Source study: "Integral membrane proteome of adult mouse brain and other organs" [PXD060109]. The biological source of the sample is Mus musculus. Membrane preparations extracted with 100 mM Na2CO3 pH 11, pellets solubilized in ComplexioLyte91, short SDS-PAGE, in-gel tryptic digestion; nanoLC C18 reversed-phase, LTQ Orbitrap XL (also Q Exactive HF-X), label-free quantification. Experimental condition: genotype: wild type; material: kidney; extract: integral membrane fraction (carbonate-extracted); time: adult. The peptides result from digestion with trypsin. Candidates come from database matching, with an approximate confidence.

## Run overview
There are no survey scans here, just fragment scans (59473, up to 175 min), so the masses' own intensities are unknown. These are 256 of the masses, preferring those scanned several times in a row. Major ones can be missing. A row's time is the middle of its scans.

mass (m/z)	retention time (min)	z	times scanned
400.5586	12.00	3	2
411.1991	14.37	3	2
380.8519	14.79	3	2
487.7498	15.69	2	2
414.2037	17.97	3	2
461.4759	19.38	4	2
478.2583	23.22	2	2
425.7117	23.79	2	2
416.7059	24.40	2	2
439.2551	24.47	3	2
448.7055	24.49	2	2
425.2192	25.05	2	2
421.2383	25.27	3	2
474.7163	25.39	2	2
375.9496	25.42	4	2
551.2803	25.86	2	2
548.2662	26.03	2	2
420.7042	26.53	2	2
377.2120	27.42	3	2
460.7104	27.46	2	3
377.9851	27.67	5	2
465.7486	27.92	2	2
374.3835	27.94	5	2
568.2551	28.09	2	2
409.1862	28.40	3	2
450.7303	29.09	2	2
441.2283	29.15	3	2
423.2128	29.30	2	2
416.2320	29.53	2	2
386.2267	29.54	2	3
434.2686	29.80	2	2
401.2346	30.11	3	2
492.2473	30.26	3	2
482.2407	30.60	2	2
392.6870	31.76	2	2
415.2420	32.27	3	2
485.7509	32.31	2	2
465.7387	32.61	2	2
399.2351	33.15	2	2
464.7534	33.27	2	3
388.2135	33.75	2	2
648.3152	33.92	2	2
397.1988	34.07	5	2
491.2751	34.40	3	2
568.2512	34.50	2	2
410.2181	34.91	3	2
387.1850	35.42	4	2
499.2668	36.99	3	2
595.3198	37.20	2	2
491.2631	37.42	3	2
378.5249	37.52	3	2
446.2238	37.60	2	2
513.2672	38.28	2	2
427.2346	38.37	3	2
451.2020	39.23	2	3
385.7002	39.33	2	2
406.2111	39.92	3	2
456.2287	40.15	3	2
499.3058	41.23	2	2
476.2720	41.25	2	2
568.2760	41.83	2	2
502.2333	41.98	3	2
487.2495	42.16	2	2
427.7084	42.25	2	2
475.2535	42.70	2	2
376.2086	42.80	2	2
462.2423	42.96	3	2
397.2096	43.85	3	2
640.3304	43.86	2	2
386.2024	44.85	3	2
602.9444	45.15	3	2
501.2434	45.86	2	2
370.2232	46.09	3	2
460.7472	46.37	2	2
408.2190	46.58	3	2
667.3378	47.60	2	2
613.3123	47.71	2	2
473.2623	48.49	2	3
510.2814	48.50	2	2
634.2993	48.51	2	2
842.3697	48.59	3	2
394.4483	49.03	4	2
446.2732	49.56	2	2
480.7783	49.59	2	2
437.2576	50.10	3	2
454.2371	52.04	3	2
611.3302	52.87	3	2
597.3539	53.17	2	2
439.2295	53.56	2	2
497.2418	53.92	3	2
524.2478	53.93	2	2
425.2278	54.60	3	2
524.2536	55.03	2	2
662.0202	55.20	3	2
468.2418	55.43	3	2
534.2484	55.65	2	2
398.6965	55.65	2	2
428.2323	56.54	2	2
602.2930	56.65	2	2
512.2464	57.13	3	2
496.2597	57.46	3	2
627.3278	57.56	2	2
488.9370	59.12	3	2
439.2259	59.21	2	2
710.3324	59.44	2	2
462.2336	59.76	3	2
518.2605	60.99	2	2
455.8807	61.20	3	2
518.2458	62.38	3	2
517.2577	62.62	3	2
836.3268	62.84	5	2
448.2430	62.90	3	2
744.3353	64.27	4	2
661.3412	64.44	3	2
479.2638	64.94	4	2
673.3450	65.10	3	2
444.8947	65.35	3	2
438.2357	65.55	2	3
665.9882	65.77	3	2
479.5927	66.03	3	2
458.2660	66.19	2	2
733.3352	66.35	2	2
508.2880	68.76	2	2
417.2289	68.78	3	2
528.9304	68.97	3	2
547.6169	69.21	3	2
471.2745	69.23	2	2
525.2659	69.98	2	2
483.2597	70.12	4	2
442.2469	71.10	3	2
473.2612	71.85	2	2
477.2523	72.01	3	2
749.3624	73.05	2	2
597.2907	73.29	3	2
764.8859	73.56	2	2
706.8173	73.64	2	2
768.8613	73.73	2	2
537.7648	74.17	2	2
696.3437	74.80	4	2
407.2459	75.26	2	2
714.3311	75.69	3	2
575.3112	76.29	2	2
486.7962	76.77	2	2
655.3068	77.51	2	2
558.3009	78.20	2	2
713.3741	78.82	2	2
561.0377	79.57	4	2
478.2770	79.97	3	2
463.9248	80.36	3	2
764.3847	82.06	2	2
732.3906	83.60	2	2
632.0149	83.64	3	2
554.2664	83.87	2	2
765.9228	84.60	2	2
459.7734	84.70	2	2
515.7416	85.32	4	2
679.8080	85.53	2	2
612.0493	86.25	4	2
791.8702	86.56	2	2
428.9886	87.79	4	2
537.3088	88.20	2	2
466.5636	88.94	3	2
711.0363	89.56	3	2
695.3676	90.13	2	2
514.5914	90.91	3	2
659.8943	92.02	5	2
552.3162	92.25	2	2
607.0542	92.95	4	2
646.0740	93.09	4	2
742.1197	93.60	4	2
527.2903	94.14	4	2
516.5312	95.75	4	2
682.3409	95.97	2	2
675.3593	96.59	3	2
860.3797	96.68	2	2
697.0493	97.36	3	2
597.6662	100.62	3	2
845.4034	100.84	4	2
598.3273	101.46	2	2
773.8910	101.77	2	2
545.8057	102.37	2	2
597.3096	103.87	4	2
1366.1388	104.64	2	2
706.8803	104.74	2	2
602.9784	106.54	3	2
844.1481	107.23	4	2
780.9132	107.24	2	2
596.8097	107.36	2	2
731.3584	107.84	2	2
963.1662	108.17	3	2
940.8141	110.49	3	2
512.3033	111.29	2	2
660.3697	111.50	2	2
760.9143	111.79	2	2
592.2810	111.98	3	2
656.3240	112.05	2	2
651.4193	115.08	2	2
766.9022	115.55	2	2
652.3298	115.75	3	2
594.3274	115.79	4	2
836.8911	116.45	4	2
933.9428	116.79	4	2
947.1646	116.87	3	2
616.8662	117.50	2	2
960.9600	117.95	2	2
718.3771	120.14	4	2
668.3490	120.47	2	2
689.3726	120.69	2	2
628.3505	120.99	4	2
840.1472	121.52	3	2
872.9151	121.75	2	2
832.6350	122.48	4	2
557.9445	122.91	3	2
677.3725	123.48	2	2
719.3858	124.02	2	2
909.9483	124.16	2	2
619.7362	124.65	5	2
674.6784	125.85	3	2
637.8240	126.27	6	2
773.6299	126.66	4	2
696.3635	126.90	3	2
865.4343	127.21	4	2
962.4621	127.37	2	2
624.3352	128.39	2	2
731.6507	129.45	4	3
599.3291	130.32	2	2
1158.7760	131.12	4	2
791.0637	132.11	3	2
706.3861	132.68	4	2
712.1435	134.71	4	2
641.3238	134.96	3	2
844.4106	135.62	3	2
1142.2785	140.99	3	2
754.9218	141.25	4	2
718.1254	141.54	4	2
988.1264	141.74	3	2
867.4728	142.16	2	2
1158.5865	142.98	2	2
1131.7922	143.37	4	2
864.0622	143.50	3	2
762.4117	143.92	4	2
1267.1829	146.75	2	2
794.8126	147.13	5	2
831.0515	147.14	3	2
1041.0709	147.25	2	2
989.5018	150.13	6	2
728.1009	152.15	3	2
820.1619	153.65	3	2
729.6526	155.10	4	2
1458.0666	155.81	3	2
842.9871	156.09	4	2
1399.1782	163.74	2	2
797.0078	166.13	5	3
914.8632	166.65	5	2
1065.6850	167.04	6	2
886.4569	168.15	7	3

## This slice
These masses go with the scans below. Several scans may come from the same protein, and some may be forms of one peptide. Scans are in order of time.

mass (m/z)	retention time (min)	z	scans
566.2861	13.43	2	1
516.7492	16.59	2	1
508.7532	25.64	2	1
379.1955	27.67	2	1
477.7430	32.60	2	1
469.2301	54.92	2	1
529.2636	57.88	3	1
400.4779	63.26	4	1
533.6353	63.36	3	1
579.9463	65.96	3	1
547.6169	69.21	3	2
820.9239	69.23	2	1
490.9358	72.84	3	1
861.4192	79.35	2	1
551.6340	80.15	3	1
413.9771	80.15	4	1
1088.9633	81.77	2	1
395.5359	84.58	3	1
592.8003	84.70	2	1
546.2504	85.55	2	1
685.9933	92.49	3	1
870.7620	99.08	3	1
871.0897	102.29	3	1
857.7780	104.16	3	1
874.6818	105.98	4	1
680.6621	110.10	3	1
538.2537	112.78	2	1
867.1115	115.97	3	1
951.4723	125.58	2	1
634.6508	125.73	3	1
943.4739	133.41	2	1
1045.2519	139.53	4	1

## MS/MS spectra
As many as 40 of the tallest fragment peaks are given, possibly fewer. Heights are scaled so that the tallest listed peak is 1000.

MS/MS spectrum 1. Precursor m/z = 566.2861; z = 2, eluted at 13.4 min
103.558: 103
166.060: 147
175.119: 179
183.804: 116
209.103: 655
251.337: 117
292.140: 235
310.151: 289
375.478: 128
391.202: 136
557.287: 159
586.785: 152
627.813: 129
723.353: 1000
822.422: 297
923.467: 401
Peak identities:
y1 +R	175.12
y6	723.35
y7 +V	822.42
y8 +T	923.47
b2 +AH	209.10
b3 +T	310.15
b3-H2O	292.14
parent-H2O++	557.29
Peptide: AHTVPAHQDR, 0.90

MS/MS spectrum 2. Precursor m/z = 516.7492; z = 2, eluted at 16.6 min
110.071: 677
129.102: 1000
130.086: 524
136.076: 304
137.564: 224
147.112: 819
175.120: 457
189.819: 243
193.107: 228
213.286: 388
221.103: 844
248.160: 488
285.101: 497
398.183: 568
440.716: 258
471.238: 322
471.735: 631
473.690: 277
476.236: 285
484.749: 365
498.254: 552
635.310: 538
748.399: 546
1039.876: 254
Peak identities:
y1 +K	147.11
y2 +T	248.16
y4 +SY	498.25
y5 +H	635.31
y6 +I	748.40
b2 +M[+15.9949]H	285.10
b3 +I	398.18
y1-H2O	129.10
y1-NH3	130.09
b2-CH4SO	221.10
parent-CH4SO++	484.75
imm H	110.07
imm Y	136.08
Peptide: M[+15.9949]HIHSYTK, 0.99

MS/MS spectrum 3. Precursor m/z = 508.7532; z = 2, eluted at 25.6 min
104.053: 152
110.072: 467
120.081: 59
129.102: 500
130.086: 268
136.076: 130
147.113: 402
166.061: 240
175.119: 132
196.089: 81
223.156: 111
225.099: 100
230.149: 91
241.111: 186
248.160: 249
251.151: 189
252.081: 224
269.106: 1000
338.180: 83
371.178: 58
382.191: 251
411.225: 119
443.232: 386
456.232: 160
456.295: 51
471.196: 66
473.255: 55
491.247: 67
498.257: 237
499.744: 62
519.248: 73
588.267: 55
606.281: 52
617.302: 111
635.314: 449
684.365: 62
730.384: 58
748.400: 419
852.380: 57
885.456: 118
Against scan 2, this peptide measures about 15.99 Da lighter. The peaks in common include scan 2's y1, y2, y4, y5 and y6. Moved by the same mass: scan 2's b2 to 269.11, b3 to 382.19.
Peak identities:
y1 +K	147.11
y2 +T	248.16
y3 +Y	411.23
y4 +S	498.26
y5 +H	635.31
y6 +I	748.40
y7 +H	885.46
y7++	443.23
b2 +MH	269.11
b3 +I	382.19
b4 +H	519.25
b5 +S	606.28
y1-H2O	129.10
y1-NH3	130.09
y2-H2O	230.15
y5-H2O	617.30
y6-H2O	730.38
b5-H2O	588.27
b7-H2O	852.38
a2	241.11
parent-H2O++	499.74
int. HI-CO	223.16
int. HS	225.10
int. HI	251.15
int. IHS	338.18
imm M	104.05
imm H	110.07
imm Y	136.08
Peptide: MHIHSYTK, 0.99

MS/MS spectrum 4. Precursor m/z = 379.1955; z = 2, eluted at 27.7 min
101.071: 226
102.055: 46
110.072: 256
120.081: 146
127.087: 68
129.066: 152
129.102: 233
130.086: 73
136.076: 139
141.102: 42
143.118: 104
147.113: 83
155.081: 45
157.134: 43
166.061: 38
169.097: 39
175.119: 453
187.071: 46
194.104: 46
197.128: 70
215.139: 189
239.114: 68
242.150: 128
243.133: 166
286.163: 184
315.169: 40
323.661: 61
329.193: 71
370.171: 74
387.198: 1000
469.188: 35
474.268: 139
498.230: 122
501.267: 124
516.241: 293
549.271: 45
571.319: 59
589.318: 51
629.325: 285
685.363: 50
Peak identities:
y1 +R	175.12
y3 +PD	387.20
y4 +E	516.24
y5 +L	629.33
y5++	315.17
b2 +GA	129.07
b3 +L	242.15
y3-NH3	370.17
y4-H2O	498.23
a2	101.07
int. LE-CO	215.14
int. LE	243.13
imm E	102.06
Peptide: GALEPDR, 0.90

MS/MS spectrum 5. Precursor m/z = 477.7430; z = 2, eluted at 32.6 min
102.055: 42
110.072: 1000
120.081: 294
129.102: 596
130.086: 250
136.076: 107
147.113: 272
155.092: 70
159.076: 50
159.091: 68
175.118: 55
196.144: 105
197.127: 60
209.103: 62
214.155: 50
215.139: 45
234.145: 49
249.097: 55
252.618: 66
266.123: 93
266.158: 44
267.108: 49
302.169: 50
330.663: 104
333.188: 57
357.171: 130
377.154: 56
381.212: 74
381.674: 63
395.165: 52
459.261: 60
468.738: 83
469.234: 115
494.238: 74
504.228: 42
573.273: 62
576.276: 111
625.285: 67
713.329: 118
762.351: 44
Peak identities:
y1 +K	147.11
y2 +W	333.19
y4 +DQ	576.28
y5 +H	713.33
y5++	357.17
b4	494.24
y1-H2O	129.10
y1-NH3	130.09
a2	214.16
parent-H2O++	468.74
parent-NH3++	469.23
imm H	110.07
imm W	159.09
Peptide: QIHDQWK, 0.95

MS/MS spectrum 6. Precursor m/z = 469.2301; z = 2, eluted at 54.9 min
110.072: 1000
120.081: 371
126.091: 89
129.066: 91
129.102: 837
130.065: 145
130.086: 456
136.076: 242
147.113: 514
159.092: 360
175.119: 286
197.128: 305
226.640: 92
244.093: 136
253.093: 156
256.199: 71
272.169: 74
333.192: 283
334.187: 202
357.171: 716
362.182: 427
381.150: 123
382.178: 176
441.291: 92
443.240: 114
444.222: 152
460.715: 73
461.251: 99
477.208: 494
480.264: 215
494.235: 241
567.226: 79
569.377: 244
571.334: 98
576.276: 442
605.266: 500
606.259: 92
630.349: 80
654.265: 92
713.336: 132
Compared with scan 5, this peptide measures about 17.03 Da lighter. The peaks in common include that scan's y1, y2, y4, y5 and y5++. Moved by the same mass: that scan's b4 to 477.21.
Peak identities:
y1 +K	147.11
y2 +W	333.19
y3 +Q	461.25
y4 +D	576.28
y5 +H	713.34
y5++	357.17
b3 +[-17.0265]-QIH	362.18
b4 +D	477.21
b5 +Q	605.27
y1-H2O	129.10
y1-NH3	130.09
y3-H2O	443.24
y3-NH3	444.22
a2	197.13
a3	334.19
parent-NH3++	460.72
int. DQ	244.09
int. HD	253.09
int. HDQ	381.15
int. IHDQ	494.24
imm H	110.07
imm W	159.09
Peptide: [-17.0265]-QIHDQWK, 0.99

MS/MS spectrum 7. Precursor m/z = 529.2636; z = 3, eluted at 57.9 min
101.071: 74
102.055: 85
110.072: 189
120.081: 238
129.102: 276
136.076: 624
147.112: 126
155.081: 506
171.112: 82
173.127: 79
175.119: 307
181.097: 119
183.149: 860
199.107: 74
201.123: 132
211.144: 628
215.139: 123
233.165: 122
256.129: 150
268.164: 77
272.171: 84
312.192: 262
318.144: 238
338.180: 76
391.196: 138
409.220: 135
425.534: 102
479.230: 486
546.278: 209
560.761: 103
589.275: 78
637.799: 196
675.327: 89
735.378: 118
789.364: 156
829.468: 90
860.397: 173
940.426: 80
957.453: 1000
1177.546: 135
Peak identities:
y1 +R	175.12
y2 +Y	338.18
y3 +A	409.22
y4 +H	546.28
y5 +E	675.33
y6 +N	789.36
y7 +A	860.40
y8 +P	957.45
y8++	479.23
y9++ +Y	560.76
y11++ +PG	637.80
y11+++	425.53
b2 +PL	211.14
b3 +T	312.19
y8-NH3	940.43
a2	183.15
int. PG	155.08
int. TP-CO	171.11
int. TP-H2O	181.10
int. TP	199.11
int. LT	215.14
int. TPG	256.13
int. PGY	318.14
imm E	102.06
imm H	110.07
imm Y	136.08
Peptide: PLTPGYPANEHAYR, 0.99

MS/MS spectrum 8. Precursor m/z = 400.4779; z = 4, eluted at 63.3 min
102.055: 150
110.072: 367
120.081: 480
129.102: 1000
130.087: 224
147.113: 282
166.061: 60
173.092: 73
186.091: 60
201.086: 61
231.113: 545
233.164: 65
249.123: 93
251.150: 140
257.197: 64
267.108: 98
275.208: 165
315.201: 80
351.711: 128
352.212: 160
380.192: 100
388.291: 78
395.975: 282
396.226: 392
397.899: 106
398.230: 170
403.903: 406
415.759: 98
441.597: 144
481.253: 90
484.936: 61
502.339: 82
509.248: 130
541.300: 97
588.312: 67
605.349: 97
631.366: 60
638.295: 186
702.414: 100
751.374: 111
Peak identities:
y1 +K	147.11
y2 +K	275.21
y3 +I	388.29
y4 +N	502.34
y6 +AE	702.41
y6++	351.71
y7++ +K	415.76
y8+++ +L	315.20
y10++ +HE	605.35
y10+++	403.90
y11+++ +L	441.60
b12+++	484.94
y1-H2O	129.10
y1-NH3	130.09
y2-H2O	257.20
b4-H2O	509.25
b5-H2O	638.30
b6-H2O	751.37
a1	102.06
a2	249.12
parent-H2O++++	395.98
parent-NH3++++	396.23
int. AE-CO	173.09
int. AE	201.09
int. LH	251.15
int. HE	267.11
int. LHE	380.19
imm H	110.07
imm F	120.08
Peptide: EFLHELKAENIKK, 0.99

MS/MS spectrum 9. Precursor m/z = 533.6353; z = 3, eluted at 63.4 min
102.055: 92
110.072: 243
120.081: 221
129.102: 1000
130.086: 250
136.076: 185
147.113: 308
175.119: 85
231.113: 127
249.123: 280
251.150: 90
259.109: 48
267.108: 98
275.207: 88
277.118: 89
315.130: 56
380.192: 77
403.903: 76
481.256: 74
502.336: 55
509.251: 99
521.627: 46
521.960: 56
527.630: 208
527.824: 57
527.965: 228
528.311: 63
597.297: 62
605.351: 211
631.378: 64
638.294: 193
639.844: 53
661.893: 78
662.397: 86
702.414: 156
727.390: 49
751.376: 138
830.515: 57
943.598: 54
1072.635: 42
The same neutral mass as scan 8, in a different charge state and at about the same time. Recurring here: scan 8's y1, y2, y4, y6, y10++ and y10+++.
Peak identities:
y1 +K	147.11
y2 +K	275.21
y4 +NI	502.34
y5 +E	631.38
y6 +A	702.41
y7 +K	830.52
y8 +L	943.60
y9 +E	1072.64
y10++ +H	605.35
y10+++	403.90
y11++ +L	661.89
b2 +EF	277.12
y1-H2O	129.10
y1-NH3	130.09
y9-NH3++	528.31
b2-H2O	259.11
b4-H2O	509.25
b5-H2O	638.29
b6-H2O	751.38
b10-H2O++	597.30
a1	102.06
a2	249.12
parent-H2O+++	527.63
int. LH	251.15
int. HE	267.11
int. AEN	315.13
int. LHE	380.19
imm H	110.07
imm F	120.08
parent-H2O+++ isotope	527.97
y11++ isotope	662.40
Peptide: EFLHELKAENIKK, 0.99

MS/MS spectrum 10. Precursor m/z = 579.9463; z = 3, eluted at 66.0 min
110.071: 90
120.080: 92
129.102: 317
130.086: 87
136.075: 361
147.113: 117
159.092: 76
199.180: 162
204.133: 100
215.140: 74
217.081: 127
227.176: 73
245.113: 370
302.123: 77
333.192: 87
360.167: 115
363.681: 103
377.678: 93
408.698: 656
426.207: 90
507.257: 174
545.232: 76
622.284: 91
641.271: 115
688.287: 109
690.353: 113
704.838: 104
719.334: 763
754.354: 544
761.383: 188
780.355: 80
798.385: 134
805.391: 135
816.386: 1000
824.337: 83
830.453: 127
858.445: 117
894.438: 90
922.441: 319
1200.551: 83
Peak identities:
y1 +K	147.11
y2 +W	333.19
y4 +SS	507.26
y5 +D	622.28
y6 +P	719.33
y6++	360.17
y7 +P	816.39
y7++	408.70
b2 +LL	227.18
b7	754.35
b7++	377.68
b8++ +P	426.21
b9 +A	922.44
y1-H2O	129.10
y1-NH3	130.09
y7-H2O	798.39
b7-CH4SO	690.35
b9-CH4SO	858.45
a2	199.18
imm H	110.07
imm W	159.09
Peptide: LLEHM[+15.9949]GGPAPPDSSWK, 0.99

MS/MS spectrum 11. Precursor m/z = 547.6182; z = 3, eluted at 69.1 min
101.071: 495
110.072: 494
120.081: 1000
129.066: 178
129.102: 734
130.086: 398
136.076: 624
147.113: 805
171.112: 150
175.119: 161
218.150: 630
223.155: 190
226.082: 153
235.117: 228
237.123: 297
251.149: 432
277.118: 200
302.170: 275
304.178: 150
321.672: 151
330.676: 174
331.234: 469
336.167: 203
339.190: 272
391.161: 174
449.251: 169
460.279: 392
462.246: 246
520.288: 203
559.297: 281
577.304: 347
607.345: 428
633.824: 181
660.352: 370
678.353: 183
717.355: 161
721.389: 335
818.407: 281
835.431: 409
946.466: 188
Peak identities:
y1 +K	147.11
y2 +A	218.15
y3 +L	331.23
y4 +E	460.28
y5 +F	607.35
y5++	304.18
y6 +N	721.39
y7 +N	835.43
b3 +TPH	336.17
b4 +L	449.25
b5 +A	520.29
b6 +G	577.30
b7 +T	678.35
y1-H2O	129.10
y1-NH3	130.09
y7-NH3	818.41
y8-NH3	946.47
b6-H2O	559.30
b7-H2O	660.35
b7-H2O++	330.68
a2	171.11
int. AG	129.07
int. HL-CO	223.16
int. PH	235.12
int. HL	251.15
int. FE	277.12
int. NFE	391.16
imm Q	101.07
imm H	110.07
imm F	120.08
Peptide: TPHLAGTQNNFELAK, 0.99

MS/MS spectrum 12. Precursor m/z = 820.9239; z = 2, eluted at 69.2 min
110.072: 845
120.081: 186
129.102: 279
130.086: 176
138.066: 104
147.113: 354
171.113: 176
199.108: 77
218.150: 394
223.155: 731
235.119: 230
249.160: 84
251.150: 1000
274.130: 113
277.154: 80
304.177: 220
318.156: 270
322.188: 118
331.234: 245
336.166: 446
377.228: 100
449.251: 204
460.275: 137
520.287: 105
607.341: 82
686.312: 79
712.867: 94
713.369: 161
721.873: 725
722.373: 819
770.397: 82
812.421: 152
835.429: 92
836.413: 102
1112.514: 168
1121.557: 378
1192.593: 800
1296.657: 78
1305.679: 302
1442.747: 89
The same neutral mass as scan 11, at another charge and at about the same time. Recurring here: that scan's b4, b5, y1, y2, y3, y4, y5 and y7.
Peak identities:
y1 +K	147.11
y2 +A	218.15
y3 +L	331.23
y4 +E	460.28
y5 +F	607.34
y7 +NN	835.43
y10 +GTQ	1121.56
y11 +A	1192.59
y12 +L	1305.68
y13 +H	1442.75
y13++	721.87
y14++ +P	770.40
b2 +TP	199.11
b3 +H	336.17
b4 +L	449.25
b5 +A	520.29
y1-H2O	129.10
y1-NH3	130.09
y13-H2O++	712.87
b3-H2O	318.16
a2	171.11
int. HL-CO	223.16
int. PH	235.12
int. HL	251.15
int. HLA	322.19
imm H	110.07
imm F	120.08
y13-H2O++ isotope	713.37
y13++ isotope	722.37
Peptide: TPHLAGTQNNFELAK, 0.99

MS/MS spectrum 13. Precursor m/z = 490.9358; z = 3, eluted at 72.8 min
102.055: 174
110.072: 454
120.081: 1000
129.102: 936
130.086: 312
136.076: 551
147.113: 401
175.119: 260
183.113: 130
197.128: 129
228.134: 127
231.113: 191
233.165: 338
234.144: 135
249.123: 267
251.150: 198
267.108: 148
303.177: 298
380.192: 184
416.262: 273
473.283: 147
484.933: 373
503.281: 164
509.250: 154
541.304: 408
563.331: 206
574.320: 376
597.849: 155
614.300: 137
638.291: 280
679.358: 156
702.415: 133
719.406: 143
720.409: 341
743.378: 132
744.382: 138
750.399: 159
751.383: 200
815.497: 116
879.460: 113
Relative to scan 8, the neutral mass is about 128.10 Da lighter. Shared peaks include scan 8's y1. Shifted by that mass, divided by the ion's charge: that scan's y6 to 574.32 (y5 here), y10++ to 541.30 (y9++ here).
Peak identities:
y1 +K	147.11
y4 +ENI	503.28
y5 +A	574.32
y6 +K	702.42
y7 +L	815.50
y9++ +HE	541.30
y10++ +L	597.85
y1-H2O	129.10
y1-NH3	130.09
b4-H2O	509.25
b5-H2O	638.29
b6-H2O	751.38
a1	102.06
a2	249.12
parent-H2O+++	484.93
int. NI	228.13
int. LH	251.15
int. HE	267.11
int. LHE	380.19
imm H	110.07
imm F	120.08
Peptide: EFLHELKAENIK, 0.99

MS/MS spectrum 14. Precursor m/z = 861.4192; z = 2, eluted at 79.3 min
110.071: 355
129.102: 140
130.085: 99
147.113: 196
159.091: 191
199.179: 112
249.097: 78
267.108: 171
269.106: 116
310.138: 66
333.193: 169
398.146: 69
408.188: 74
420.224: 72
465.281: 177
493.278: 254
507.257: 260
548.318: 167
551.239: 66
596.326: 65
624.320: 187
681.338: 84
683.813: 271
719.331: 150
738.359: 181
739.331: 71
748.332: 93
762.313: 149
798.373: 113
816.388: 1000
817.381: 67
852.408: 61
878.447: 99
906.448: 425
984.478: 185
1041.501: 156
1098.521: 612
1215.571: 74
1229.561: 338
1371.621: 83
Against scan 10, the neutral mass is about 15.99 Da lighter. Shared peaks include that scan's y1, y2, y4, y6 and y7. Moved by the same mass: that scan's b7 to 738.36, b9 to 906.45.
Peak identities:
y1 +K	147.11
y2 +W	333.19
y3 +S	420.22
y4 +S	507.26
y6 +PD	719.33
y7 +P	816.39
y9 +PA	984.48
y10 +G	1041.50
y11 +G	1098.52
y12 +M	1229.56
y13++ +H	683.81
y14++ +E	748.33
b4	493.28
b5 +M	624.32
b6 +G	681.34
b7 +G	738.36
b9 +PA	906.45
b12 +PPD	1215.57
y1-H2O	129.10
y1-NH3	130.09
y7-H2O	798.37
y14-H2O++	739.33
a2	199.18
a4	465.28
a5	596.33
parent-H2O++	852.41
int. EH-H2O	249.10
int. EH	267.11
int. HM	269.11
int. PPD	310.14
int. EHM	398.15
imm H	110.07
imm W	159.09
Peptide: LLEHMGGPAPPDSSWK, 0.99

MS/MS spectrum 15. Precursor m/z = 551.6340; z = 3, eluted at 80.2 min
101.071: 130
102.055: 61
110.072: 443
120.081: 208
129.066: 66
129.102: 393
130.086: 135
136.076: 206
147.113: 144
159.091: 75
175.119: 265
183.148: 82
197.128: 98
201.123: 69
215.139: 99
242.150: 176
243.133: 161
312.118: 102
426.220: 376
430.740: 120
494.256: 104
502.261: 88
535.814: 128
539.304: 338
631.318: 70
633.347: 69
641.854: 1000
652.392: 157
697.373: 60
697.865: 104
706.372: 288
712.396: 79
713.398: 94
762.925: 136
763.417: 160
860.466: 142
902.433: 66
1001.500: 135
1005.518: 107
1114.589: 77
Relative to scan 4, this peptide measures about 895.50 Da heavier. The peaks in common include scan 4's b2, b3 and y1.
Peak identities:
y1 +R	175.12
y4 +GGH	426.22
y5 +L	539.30
y6 +I	652.39
y9++ +RYV	535.81
y11++ +PD	641.85
y12++ +E	706.37
b2 +GA	129.07
b3 +L	242.15
b8	902.43
b9 +V	1001.50
b10 +I	1114.59
y12-H2O++	697.37
y12-NH3++	697.87
a2	101.07
int. LE-CO	215.14
int. LE	243.13
int. PDRYV	631.32
imm E	102.06
imm H	110.07
imm Y	136.08
Peptide: GALEPDRYVILGGHR, 0.99

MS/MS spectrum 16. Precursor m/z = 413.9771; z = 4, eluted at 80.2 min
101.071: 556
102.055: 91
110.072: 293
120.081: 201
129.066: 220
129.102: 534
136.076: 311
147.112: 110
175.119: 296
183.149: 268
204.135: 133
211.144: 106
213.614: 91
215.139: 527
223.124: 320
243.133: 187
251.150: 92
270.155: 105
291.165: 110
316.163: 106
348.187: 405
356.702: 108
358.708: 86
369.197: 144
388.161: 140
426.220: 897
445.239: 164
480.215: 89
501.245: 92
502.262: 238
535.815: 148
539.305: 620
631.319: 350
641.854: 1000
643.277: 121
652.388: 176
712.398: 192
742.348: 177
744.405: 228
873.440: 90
The same neutral mass as scan 15, at another charge and at about the same time. Recurring here: that scan's b2, y1, y4, y5, y6, y9++ and y11++.
Peak identities:
y1 +R	175.12
y3 +GH	369.20
y4 +G	426.22
y4++	213.61
y5 +L	539.31
y5++	270.16
y6 +I	652.39
y9++ +RYV	535.82
y11++ +PD	641.85
b2 +GA	129.07
a2	101.07
int. LE-CO	215.14
int. LE	243.13
int. PDRYV	631.32
int. PDRYVI	744.41
imm E	102.06
imm H	110.07
imm Y	136.08
Peptide: GALEPDRYVILGGHR, 0.99

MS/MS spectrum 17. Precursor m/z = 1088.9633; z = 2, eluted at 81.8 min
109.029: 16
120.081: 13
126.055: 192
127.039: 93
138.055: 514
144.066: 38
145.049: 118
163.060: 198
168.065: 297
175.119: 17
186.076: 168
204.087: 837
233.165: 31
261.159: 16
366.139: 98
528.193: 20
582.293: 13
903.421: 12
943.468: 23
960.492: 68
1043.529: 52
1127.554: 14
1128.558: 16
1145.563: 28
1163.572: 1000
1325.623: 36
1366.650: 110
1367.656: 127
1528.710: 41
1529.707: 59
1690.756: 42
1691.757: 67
Peak identities:
y1 +R	175.12
b2 +FL	261.16
a2	233.17
oxonium HexNAc fragment	138.06
oxonium HexNAc fragment	144.07
oxonium HexNAc-2H2O	168.07
oxonium HexNAc-H2O	186.08
oxonium HexNAc	204.09
oxonium HexHexNAc	366.14
oxonium Hex2HexNAc	528.19
Y1++	582.29
Y0	960.49
Y1	1163.57
Y2	1366.65
Y3	1528.71
Y4	1690.76
imm F	120.08
Y2 isotope	1367.66
Y3 isotope	1529.71
Y4 isotope	1691.76
Peptide: FLYN[+1216.4229]FTR, 0.90

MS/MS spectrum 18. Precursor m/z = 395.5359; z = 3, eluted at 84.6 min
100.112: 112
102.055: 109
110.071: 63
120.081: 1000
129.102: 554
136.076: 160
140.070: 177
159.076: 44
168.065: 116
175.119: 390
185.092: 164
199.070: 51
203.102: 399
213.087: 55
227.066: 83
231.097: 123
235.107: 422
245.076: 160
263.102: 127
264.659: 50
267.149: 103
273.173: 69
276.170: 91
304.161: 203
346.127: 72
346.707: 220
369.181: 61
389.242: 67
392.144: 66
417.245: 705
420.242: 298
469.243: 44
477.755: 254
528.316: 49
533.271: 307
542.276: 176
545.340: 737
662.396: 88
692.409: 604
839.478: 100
Peak identities:
y1 +R	175.12
y2 +E	304.16
y3 +L	417.25
y4 +K	545.34
y4++	273.17
y5 +F	692.41
y5++	346.71
y6 +F	839.48
y6++	420.24
y7++ +D	477.76
y8++ +E	542.28
b2 +TE	231.10
b3 +D	346.13
y4-NH3	528.32
y4-NH3++	264.66
y7-NH3++	469.24
y8-H2O++	533.27
b2-H2O	213.09
a2	203.10
int. ED-H2O	227.07
int. DF-CO	235.11
int. ED	245.08
int. DF	263.10
int. FK	276.17
int. EDF	392.14
imm E	102.06
imm F	120.08
Peptide: TEDFFKLER, 0.99

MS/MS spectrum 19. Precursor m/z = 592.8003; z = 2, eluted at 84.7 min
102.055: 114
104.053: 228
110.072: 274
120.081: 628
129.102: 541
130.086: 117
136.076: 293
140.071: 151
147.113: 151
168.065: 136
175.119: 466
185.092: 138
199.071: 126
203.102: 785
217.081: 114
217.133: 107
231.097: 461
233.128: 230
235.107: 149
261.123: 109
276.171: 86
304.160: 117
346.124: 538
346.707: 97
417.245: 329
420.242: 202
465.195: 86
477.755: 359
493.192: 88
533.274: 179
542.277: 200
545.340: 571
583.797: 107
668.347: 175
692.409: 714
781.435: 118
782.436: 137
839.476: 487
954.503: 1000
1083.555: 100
Same neutral mass as scan 18, at another charge and at about the same time. Shared peaks include scan 18's y3, y4, y5, y5++, y6, y6++, y7++ and y8++.
Peak identities:
y1 +R	175.12
y2 +E	304.16
y3 +L	417.25
y4 +K	545.34
y5 +F	692.41
y5++	346.71
y6 +F	839.48
y6++	420.24
y7 +D	954.50
y7++	477.76
y8 +E	1083.56
y8++	542.28
b2 +TE	231.10
b3 +D	346.12
b4 +F	493.19
y8-H2O++	533.27
a2	203.10
a4	465.20
parent-H2O++	583.80
int. FK	276.17
imm E	102.06
imm F	120.08
Peptide: TEDFFKLER, 0.99

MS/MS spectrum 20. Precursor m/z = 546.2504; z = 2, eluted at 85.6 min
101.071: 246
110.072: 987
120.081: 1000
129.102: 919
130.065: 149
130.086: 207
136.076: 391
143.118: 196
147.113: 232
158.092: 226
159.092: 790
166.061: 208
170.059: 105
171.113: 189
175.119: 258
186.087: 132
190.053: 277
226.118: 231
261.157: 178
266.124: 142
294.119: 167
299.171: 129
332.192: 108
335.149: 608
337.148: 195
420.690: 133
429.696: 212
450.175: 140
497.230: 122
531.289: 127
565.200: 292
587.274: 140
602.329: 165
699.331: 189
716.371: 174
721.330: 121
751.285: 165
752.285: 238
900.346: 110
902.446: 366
Peak identities:
y1 +R	175.12
y4 +LQD	531.29
y5 +A	602.33
y6 +N	716.37
y7 +W	902.45
b1 +[+42.0106]-M[+15.9949]	190.05
y1-NH3	158.09
b7-NH3	900.35
int. NAL	299.17
imm Q	101.07
imm W	159.09
Peptide: [+42.0106]-M[+15.9949]WNALQDR, 0.99

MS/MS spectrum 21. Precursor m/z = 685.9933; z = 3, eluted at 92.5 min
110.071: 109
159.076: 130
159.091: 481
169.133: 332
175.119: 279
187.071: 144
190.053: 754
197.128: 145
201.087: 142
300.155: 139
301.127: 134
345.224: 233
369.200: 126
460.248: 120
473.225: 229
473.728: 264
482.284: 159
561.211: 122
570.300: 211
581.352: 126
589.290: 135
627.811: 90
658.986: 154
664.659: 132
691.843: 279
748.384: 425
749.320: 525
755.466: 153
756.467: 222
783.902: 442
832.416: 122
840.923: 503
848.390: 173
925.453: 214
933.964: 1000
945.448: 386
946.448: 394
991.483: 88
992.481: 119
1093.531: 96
Peak identities:
y1 +R	175.12
y3 +GH	369.20
y4 +L	482.28
y5 +V	581.35
y10++	570.30
y11++ +D	627.81
y12++ +Q	691.84
y13++ +L	748.38
y14++ +A	783.90
y15++ +N	840.92
y16++ +W	933.96
b1 +[+42.0106]-M[+15.9949]	190.05
b4 +WNA	561.21
y15-NH3++	832.42
y16-NH3++	925.45
parent-CH4SO+++	664.66
int. SA	159.08
int. AE	201.09
int. AEV	300.16
int. WN	301.13
imm H	110.07
imm W	159.09
Peptide: [+42.0106]-M[+15.9949]WNALQDRDSAEVLGHR, 0.99

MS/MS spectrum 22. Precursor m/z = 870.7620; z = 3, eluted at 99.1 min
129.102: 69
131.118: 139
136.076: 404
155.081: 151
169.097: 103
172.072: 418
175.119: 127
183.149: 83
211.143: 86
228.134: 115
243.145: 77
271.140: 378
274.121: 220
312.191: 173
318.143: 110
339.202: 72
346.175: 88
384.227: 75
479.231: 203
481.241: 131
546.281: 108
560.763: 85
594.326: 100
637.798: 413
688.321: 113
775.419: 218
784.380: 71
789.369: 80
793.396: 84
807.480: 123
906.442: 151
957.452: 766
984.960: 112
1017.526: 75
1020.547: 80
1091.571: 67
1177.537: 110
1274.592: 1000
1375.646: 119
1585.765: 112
Relative to scan 7, this peptide measures about 1024.50 Da heavier. Recurring here: that scan's y1, y4, y6, y8, y8++, y9++ and y11++.
Peak identities:
y1 +R	175.12
y4 +HAY	546.28
y6 +NE	789.37
y8 +PA	957.45
y8++	479.23
y9++ +Y	560.76
y10 +G	1177.54
y11 +P	1274.59
y11++	637.80
y12 +T	1375.65
y12++	688.32
y14 +PL	1585.77
y14++	793.40
b2 +GN	172.07
b3 +V	271.14
b4 +L	384.23
y14-H2O++	784.38
b5-NH3	481.24
b6-NH3	594.33
a3	243.15
int. PG	155.08
int. PA	169.10
int. PL-CO	183.15
int. PL	211.14
int. LN	228.13
int. PLT	312.19
int. PGY	318.14
imm Y	136.08
Peptide: GNVLNLNGAGDPLTPGYPANEHAYR, 0.99

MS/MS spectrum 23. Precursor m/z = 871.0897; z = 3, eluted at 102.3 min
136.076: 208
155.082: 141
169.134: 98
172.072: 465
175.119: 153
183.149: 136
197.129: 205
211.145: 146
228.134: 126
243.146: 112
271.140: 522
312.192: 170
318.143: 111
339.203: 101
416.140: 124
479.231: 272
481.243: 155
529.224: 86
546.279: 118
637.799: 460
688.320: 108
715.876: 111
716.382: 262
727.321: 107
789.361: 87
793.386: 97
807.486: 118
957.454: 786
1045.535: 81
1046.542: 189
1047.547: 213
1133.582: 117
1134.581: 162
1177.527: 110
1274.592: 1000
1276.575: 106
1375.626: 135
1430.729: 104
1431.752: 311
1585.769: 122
Relative to scan 22, this peptide measures about 0.98 Da heavier. Recurring here: scan 22's y8++, y10, y11, y11++, y12, y12++, y14 and y14++.
Peak identities:
y1 +R	175.12
y4 +HAY	546.28
y6 +NE	789.36
y8 +PA	957.45
y8++	479.23
y10 +GY	1177.53
y11 +P	1274.59
y11++	637.80
y12 +T	1375.63
y12++	688.32
y14 +PL	1585.77
y14++	793.39
b2 +GN	172.07
b3 +V	271.14
b5-NH3	481.24
a3	243.15
int. PG	155.08
int. PL-CO	183.15
int. PL	211.15
int. LN	228.13
int. PLT	312.19
int. PGY	318.14
imm Y	136.08
Peptide: GNVLNLN[+0.9840]GAGDPLTPGYPANEHAYR, 0.70; alternatively GNVLN[+0.9840]LNGAGDPLTPGYPANEHAYR, 0.10
The peaks do not settle the modification site.

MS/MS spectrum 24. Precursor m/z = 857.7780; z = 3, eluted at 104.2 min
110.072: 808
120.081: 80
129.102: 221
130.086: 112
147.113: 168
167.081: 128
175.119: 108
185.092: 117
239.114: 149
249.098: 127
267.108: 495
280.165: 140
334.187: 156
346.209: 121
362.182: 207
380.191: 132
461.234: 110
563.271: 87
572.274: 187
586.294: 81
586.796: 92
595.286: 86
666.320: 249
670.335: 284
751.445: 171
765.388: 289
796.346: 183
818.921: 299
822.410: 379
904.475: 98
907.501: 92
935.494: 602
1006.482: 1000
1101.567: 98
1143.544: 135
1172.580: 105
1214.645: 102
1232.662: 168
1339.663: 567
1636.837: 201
Peak identities:
y1 +K	147.11
y3 +AQ	346.21
y4 +D	461.23
y7 +GYD	796.35
y9 +PI	1006.48
y10 +H	1143.54
y10++	572.27
y12 +PV	1339.66
y12++	670.34
y15 +PSI	1636.84
y15++	818.92
b2 +HE	267.11
b3 +L	380.19
b5 +TN	595.29
b6 +A	666.32
b7 +V	765.39
b8 +G	822.41
b9 +L	935.49
b12 +PSI	1232.66
y1-H2O	129.10
y1-NH3	130.09
y10-H2O++	563.27
b2-H2O	249.10
b3-H2O	362.18
b11-H2O	1101.57
b12-H2O	1214.65
a2	239.11
a9	907.50
int. PS-H2O	167.08
int. PS	185.09
int. PVH	334.19
imm H	110.07
Peptide: HELTNAVGLPSIPVHPIGYDDAQK, 0.99

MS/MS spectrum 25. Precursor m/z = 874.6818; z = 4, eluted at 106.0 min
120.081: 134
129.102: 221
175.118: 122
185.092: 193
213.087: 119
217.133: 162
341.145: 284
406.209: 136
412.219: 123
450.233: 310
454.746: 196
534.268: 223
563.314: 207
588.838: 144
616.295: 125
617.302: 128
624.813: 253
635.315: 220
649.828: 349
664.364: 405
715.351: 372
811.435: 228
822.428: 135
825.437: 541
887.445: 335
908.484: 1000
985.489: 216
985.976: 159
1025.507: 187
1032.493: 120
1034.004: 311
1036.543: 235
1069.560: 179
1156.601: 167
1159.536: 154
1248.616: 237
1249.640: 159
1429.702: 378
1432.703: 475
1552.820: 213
Peak identities:
y1 +R	175.12
y4 +STS	450.23
y5 +L	563.31
y6 +T	664.36
y7 +F	811.44
y8 +P	908.48
y8++	454.75
y9 +Q	1036.54
y11 +PD	1248.62
y11++	624.81
y13 +PS	1432.70
y18++	985.49
y19++ +P	1034.00
b8	887.45
b12++	649.83
b13 +M	1429.70
b13++	715.35
b19++	1032.49
y11-NH3++	616.30
y19-NH3++	1025.51
int. PS	185.09
int. DP	213.09
int. PDQ	341.15
int. PPPN	406.21
int. PSNL	412.22
int. PPPNQ	534.27
int. PPPNQT	635.32
imm F	120.08
Peptide: AKDKESLDPSNLMPPPNQTPSPDQPFTLSTSR, 0.90

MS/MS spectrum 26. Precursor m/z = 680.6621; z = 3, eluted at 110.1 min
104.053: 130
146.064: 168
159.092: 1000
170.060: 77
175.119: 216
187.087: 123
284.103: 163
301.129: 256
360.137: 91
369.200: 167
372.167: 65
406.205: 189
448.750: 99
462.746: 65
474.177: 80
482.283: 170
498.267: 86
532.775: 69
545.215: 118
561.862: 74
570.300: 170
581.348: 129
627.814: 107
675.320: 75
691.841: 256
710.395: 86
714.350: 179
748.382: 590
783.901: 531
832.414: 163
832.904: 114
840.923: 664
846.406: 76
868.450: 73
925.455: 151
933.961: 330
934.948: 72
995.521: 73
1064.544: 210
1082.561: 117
Against scan 21, this peptide measures about 15.99 Da lighter. Recurring here: that scan's y5, y10++, y11++, y12++, y13++, y14++, y15++ and y16++. Moved by the same mass: that scan's b4 to 545.22.
Peak identities:
y1 +R	175.12
y3 +GH	369.20
y4 +L	482.28
y5 +V	581.35
y6 +E	710.40
y10++	570.30
y11++ +D	627.81
y12++ +Q	691.84
y13++ +L	748.38
y14++ +A	783.90
y15++ +N	840.92
y16++ +W	933.96
b2 +[+42.0106]-MW	360.14
b3 +N	474.18
b4 +A	545.22
y15-NH3++	832.41
y16-NH3++	925.46
a1	146.06
int. WN	301.13
int. WNA	372.17
imm M	104.05
imm W	159.09
Peptide: [+42.0106]-MWNALQDRDSAEVLGHR, 0.99

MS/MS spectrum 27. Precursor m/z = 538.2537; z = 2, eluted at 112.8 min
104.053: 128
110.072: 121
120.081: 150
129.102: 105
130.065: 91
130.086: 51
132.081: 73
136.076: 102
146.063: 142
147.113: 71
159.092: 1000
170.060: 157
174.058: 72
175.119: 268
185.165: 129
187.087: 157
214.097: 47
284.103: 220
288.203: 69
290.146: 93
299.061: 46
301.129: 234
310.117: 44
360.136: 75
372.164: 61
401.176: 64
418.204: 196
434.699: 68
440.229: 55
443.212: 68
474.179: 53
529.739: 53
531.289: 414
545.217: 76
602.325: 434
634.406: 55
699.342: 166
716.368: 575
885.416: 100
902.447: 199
Against scan 20, the neutral mass is about 15.99 Da lighter. The peaks in common include scan 20's y1, y4, y5, y6 and y7. Moved by the same mass: that scan's b1 to 174.06.
Peak identities:
y1 +R	175.12
y2 +D	290.15
y3 +Q	418.20
y4 +L	531.29
y5 +A	602.33
y6 +N	716.37
y7 +W	902.45
b1 +[+42.0106]-M	174.06
b2 +W	360.14
b3 +N	474.18
b4 +A	545.22
y3-NH3	401.18
y6-NH3	699.34
y7-NH3	885.42
y7-NH3++	443.21
a1	146.06
parent-NH3++	529.74
int. WN	301.13
int. WNA	372.16
imm M	104.05
imm W	159.09
Peptide: [+42.0106]-MWNALQDR, 0.99

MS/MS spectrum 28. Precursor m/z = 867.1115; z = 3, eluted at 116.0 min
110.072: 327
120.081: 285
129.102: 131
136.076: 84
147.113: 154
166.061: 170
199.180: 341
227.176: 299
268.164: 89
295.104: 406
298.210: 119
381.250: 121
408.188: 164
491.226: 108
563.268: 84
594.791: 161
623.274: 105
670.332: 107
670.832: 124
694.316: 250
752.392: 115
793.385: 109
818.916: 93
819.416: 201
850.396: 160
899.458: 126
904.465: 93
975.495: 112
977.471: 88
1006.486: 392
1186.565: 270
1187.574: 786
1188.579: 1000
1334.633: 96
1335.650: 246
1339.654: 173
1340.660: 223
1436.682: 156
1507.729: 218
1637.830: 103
Peak identities:
y1 +K	147.11
y9	1006.49
y12 +PVH	1339.65
y12++	670.33
y15++ +PSI	818.92
b1 +[+27.9949]-H	166.06
b2 +E	295.10
b3 +L	408.19
b5 +TN	623.27
b6 +A	694.32
b7 +V	793.39
b8 +G	850.40
y1-H2O	129.10
y10-H2O++	563.27
b4-H2O	491.23
int. GLP	268.16
imm H	110.07
imm Y	136.08
y12++ isotope	670.83
y12 isotope	1340.66
Peptide: [+27.9949]-HELTNAVGLPSIPVHPIGYDDAQK, 0.40

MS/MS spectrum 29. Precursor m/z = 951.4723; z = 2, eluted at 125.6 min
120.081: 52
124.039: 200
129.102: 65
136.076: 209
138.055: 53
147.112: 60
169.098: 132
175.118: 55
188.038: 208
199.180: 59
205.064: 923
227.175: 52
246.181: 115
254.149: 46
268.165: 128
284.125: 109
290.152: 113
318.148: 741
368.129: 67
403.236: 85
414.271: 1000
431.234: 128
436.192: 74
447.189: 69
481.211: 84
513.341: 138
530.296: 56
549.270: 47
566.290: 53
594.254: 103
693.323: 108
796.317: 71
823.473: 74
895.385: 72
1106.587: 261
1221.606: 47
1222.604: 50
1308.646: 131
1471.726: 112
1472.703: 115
Peak identities:
y1 +K	147.11
y2 +V	246.18
y4 +PA	414.27
y5 +V	513.34
y7 +YF	823.47
y10 +PAD	1106.59
y11 +D	1221.61
y12 +S	1308.65
b2 +GM[+15.9949]	205.06
b3 +I	318.15
b4 +L	431.23
y1-H2O	129.10
b3-CH4SO	254.15
b5-CH4SO	530.30
a3	290.15
a4	403.24
int. PA	169.10
int. IL-CO	199.18
int. IL	227.18
int. VPA	268.17
int. DPA	284.13
int. PADY	447.19
int. PADYF	594.25
int. PADYFV	693.32
imm F	120.08
imm Y	136.08
y11 isotope	1222.60
Peptide: GM[+15.9949]ILYSDPADYFVPAVK, 0.99

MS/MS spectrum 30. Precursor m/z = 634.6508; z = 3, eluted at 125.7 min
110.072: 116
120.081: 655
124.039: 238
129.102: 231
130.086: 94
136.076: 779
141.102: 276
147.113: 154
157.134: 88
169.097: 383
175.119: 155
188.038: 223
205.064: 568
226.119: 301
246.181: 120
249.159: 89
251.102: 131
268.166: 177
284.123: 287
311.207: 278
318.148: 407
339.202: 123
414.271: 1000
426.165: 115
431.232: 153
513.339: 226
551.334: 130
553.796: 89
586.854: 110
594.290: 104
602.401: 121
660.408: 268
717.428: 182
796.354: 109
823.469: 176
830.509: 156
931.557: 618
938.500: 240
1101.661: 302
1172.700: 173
Same neutral mass as scan 29, in a different charge state and at about the same time. The peaks in common include that scan's b2, b3, b4, y1, y2, y4, y5 and y7.
Peak identities:
y1 +K	147.11
y2 +V	246.18
y4 +PA	414.27
y5 +V	513.34
y6 +F	660.41
y7 +Y	823.47
y8 +D	938.50
y10++ +PA	553.80
b2 +GM[+15.9949]	205.06
b3 +I	318.15
b4 +L	431.23
b5 +Y	594.29
b7 +SD	796.35
y1-H2O	129.10
y1-NH3	130.09
int. PA-CO	141.10
int. PA	169.10
int. YS	251.10
int. VPA	268.17
int. DPA	284.12
int. DYF	426.17
imm F	120.08
imm Y	136.08
Peptide: GM[+15.9949]ILYSDPADYFVPAVK, 0.99

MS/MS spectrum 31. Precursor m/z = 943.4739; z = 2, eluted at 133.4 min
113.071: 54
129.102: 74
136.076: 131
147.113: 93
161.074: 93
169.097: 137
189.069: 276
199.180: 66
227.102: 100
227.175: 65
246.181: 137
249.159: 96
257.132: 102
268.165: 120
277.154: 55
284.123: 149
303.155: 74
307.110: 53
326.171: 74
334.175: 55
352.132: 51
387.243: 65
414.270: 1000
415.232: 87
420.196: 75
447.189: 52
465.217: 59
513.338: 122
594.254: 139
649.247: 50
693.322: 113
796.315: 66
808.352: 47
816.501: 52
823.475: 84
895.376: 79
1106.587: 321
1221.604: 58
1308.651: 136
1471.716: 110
Against scan 29, the neutral mass is about 16.00 Da lighter. The peaks in common include that scan's y1, y2, y4, y5, y7, y10, y11 and y12. Shifted by that mass: scan 29's b2 to 189.07, b4 to 415.23.
Peak identities:
y1 +K	147.11
y2 +V	246.18
y4 +PA	414.27
y5 +V	513.34
y7 +YF	823.48
y10 +PAD	1106.59
y11 +D	1221.60
y12 +S	1308.65
y13 +Y	1471.72
b2 +GM	189.07
b4 +IL	415.23
y1-H2O	129.10
a2	161.07
a4	387.24
int. PA	169.10
int. IL-CO	199.18
int. IL	227.18
int. LY-CO	249.16
int. VPA	268.17
int. LY	277.15
int. DPA	284.12
int. PADY	447.19
int. PADYF	594.25
int. PADYFV	693.32
imm Y	136.08
Peptide: GMILYSDPADYFVPAVK, 0.99

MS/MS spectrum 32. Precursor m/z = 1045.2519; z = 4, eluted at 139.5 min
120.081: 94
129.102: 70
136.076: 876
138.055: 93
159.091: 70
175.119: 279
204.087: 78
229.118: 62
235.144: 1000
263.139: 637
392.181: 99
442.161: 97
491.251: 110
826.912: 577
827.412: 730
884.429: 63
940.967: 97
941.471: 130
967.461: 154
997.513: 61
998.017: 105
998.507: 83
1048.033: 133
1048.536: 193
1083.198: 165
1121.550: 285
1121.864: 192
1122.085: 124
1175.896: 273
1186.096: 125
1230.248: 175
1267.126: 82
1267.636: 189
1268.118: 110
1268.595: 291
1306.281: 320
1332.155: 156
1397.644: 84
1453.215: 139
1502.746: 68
Peak identities:
y1 +R	175.12
y8	967.46
y12	1397.64
y14++ +VR	826.91
y15++ +D	884.43
y16++ +L	940.97
y17++ +I	997.51
y18++ +T	1048.03
y21++ +YQF	1267.13
b2 +YV	263.14
b4 +ID	491.25
a2	235.14
int. ID	229.12
int. IDY	392.18
int. DYY	442.16
imm F	120.08
imm Y	136.08
imm W	159.09
y14++ isotope	827.41
y16++ isotope	941.47
y17++ isotope	998.02
y18++ isotope	1048.54
y21++ isotope	1267.64
Peptide: YVIDYYDGGEVNKEYQFTILDVRPAFDSFSAVWDR, 0.90

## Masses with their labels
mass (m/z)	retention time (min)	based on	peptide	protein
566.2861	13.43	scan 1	AHTVPAHQDR	Hccs
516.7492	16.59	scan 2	M[+15.9949]HIHSYTK	Folh1
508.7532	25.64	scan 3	MHIHSYTK	Folh1
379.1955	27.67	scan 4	GALEPDR	Folh1
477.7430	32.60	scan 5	QIHDQWK	Folh1
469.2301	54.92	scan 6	[-17.0265]-QIHDQWK	Folh1
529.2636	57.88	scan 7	PLTPGYPANEHAYR	Folh1
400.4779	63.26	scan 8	EFLHELKAENIKK	Folh1
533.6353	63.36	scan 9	EFLHELKAENIKK	Folh1
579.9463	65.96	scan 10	LLEHM[+15.9949]GGPAPPDSSWK	Folh1
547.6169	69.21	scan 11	TPHLAGTQNNFELAK	Folh1
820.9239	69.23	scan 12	TPHLAGTQNNFELAK	Folh1
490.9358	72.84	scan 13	EFLHELKAENIK	Folh1
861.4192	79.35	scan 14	LLEHMGGPAPPDSSWK	Folh1
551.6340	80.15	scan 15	GALEPDRYVILGGHR	Folh1
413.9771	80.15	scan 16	GALEPDRYVILGGHR	Folh1
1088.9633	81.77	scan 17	FLYN[+1216.4229]FTR	Folh1
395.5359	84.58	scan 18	TEDFFKLER	Folh1 (or a close relative)
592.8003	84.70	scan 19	TEDFFKLER	Folh1 (or a close relative)
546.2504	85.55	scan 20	[+42.0106]-M[+15.9949]WNALQDR	Folh1
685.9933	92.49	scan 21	[+42.0106]-M[+15.9949]WNALQDRDSAEVLGHR	Folh1
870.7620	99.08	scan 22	GNVLNLNGAGDPLTPGYPANEHAYR	Folh1
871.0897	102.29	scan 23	GNVLNLN[+0.9840]GAGDPLTPGYPANEHAYR (uncertain)	Folh1, if the peptide is right
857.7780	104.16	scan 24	HELTNAVGLPSIPVHPIGYDDAQK	Folh1
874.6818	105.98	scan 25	AKDKESLDPSNLMPPPNQTPSPDQPFTLSTSR	Hccs
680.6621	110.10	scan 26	[+42.0106]-MWNALQDRDSAEVLGHR	Folh1
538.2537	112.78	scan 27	[+42.0106]-MWNALQDR	Folh1
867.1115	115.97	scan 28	[+27.9949]-HELTNAVGLPSIPVHPIGYDDAQK (only a guess)	Folh1, if the peptide is right
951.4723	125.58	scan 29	GM[+15.9949]ILYSDPADYFVPAVK	Folh1
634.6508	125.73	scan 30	GM[+15.9949]ILYSDPADYFVPAVK	Folh1
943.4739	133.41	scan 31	GMILYSDPADYFVPAVK	Folh1
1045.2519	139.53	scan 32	YVIDYYDGGEVNKEYQFTILDVRPAFDSFSAVWDR	Hccs

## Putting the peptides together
- Scans 1, 25 and 32: 3 peptides of Holocytochrome c-type synthase (Hccs, P53702). These scans cover residues 54-63, 77-108 and 228-262 of its 272 residues.
- Scans 2, 3, 4, 5, 6, 7, 8, 9, 10, 11, 12, 13, 14, 15, 16, 17, 18, 19, 20, 21, 22, 24, 26, 27, 29, 30 and 31: 16 peptides of Glutamate carboxypeptidase 2 (Folh1, O35409). These scans cover residues 1-17, 62-103, 184-192, 226-242, 258-322, 346-353 and 366-380 of its 752 residues. 1 of the peptides could also come from a close relative. Scans 23 and 28 may belong here too.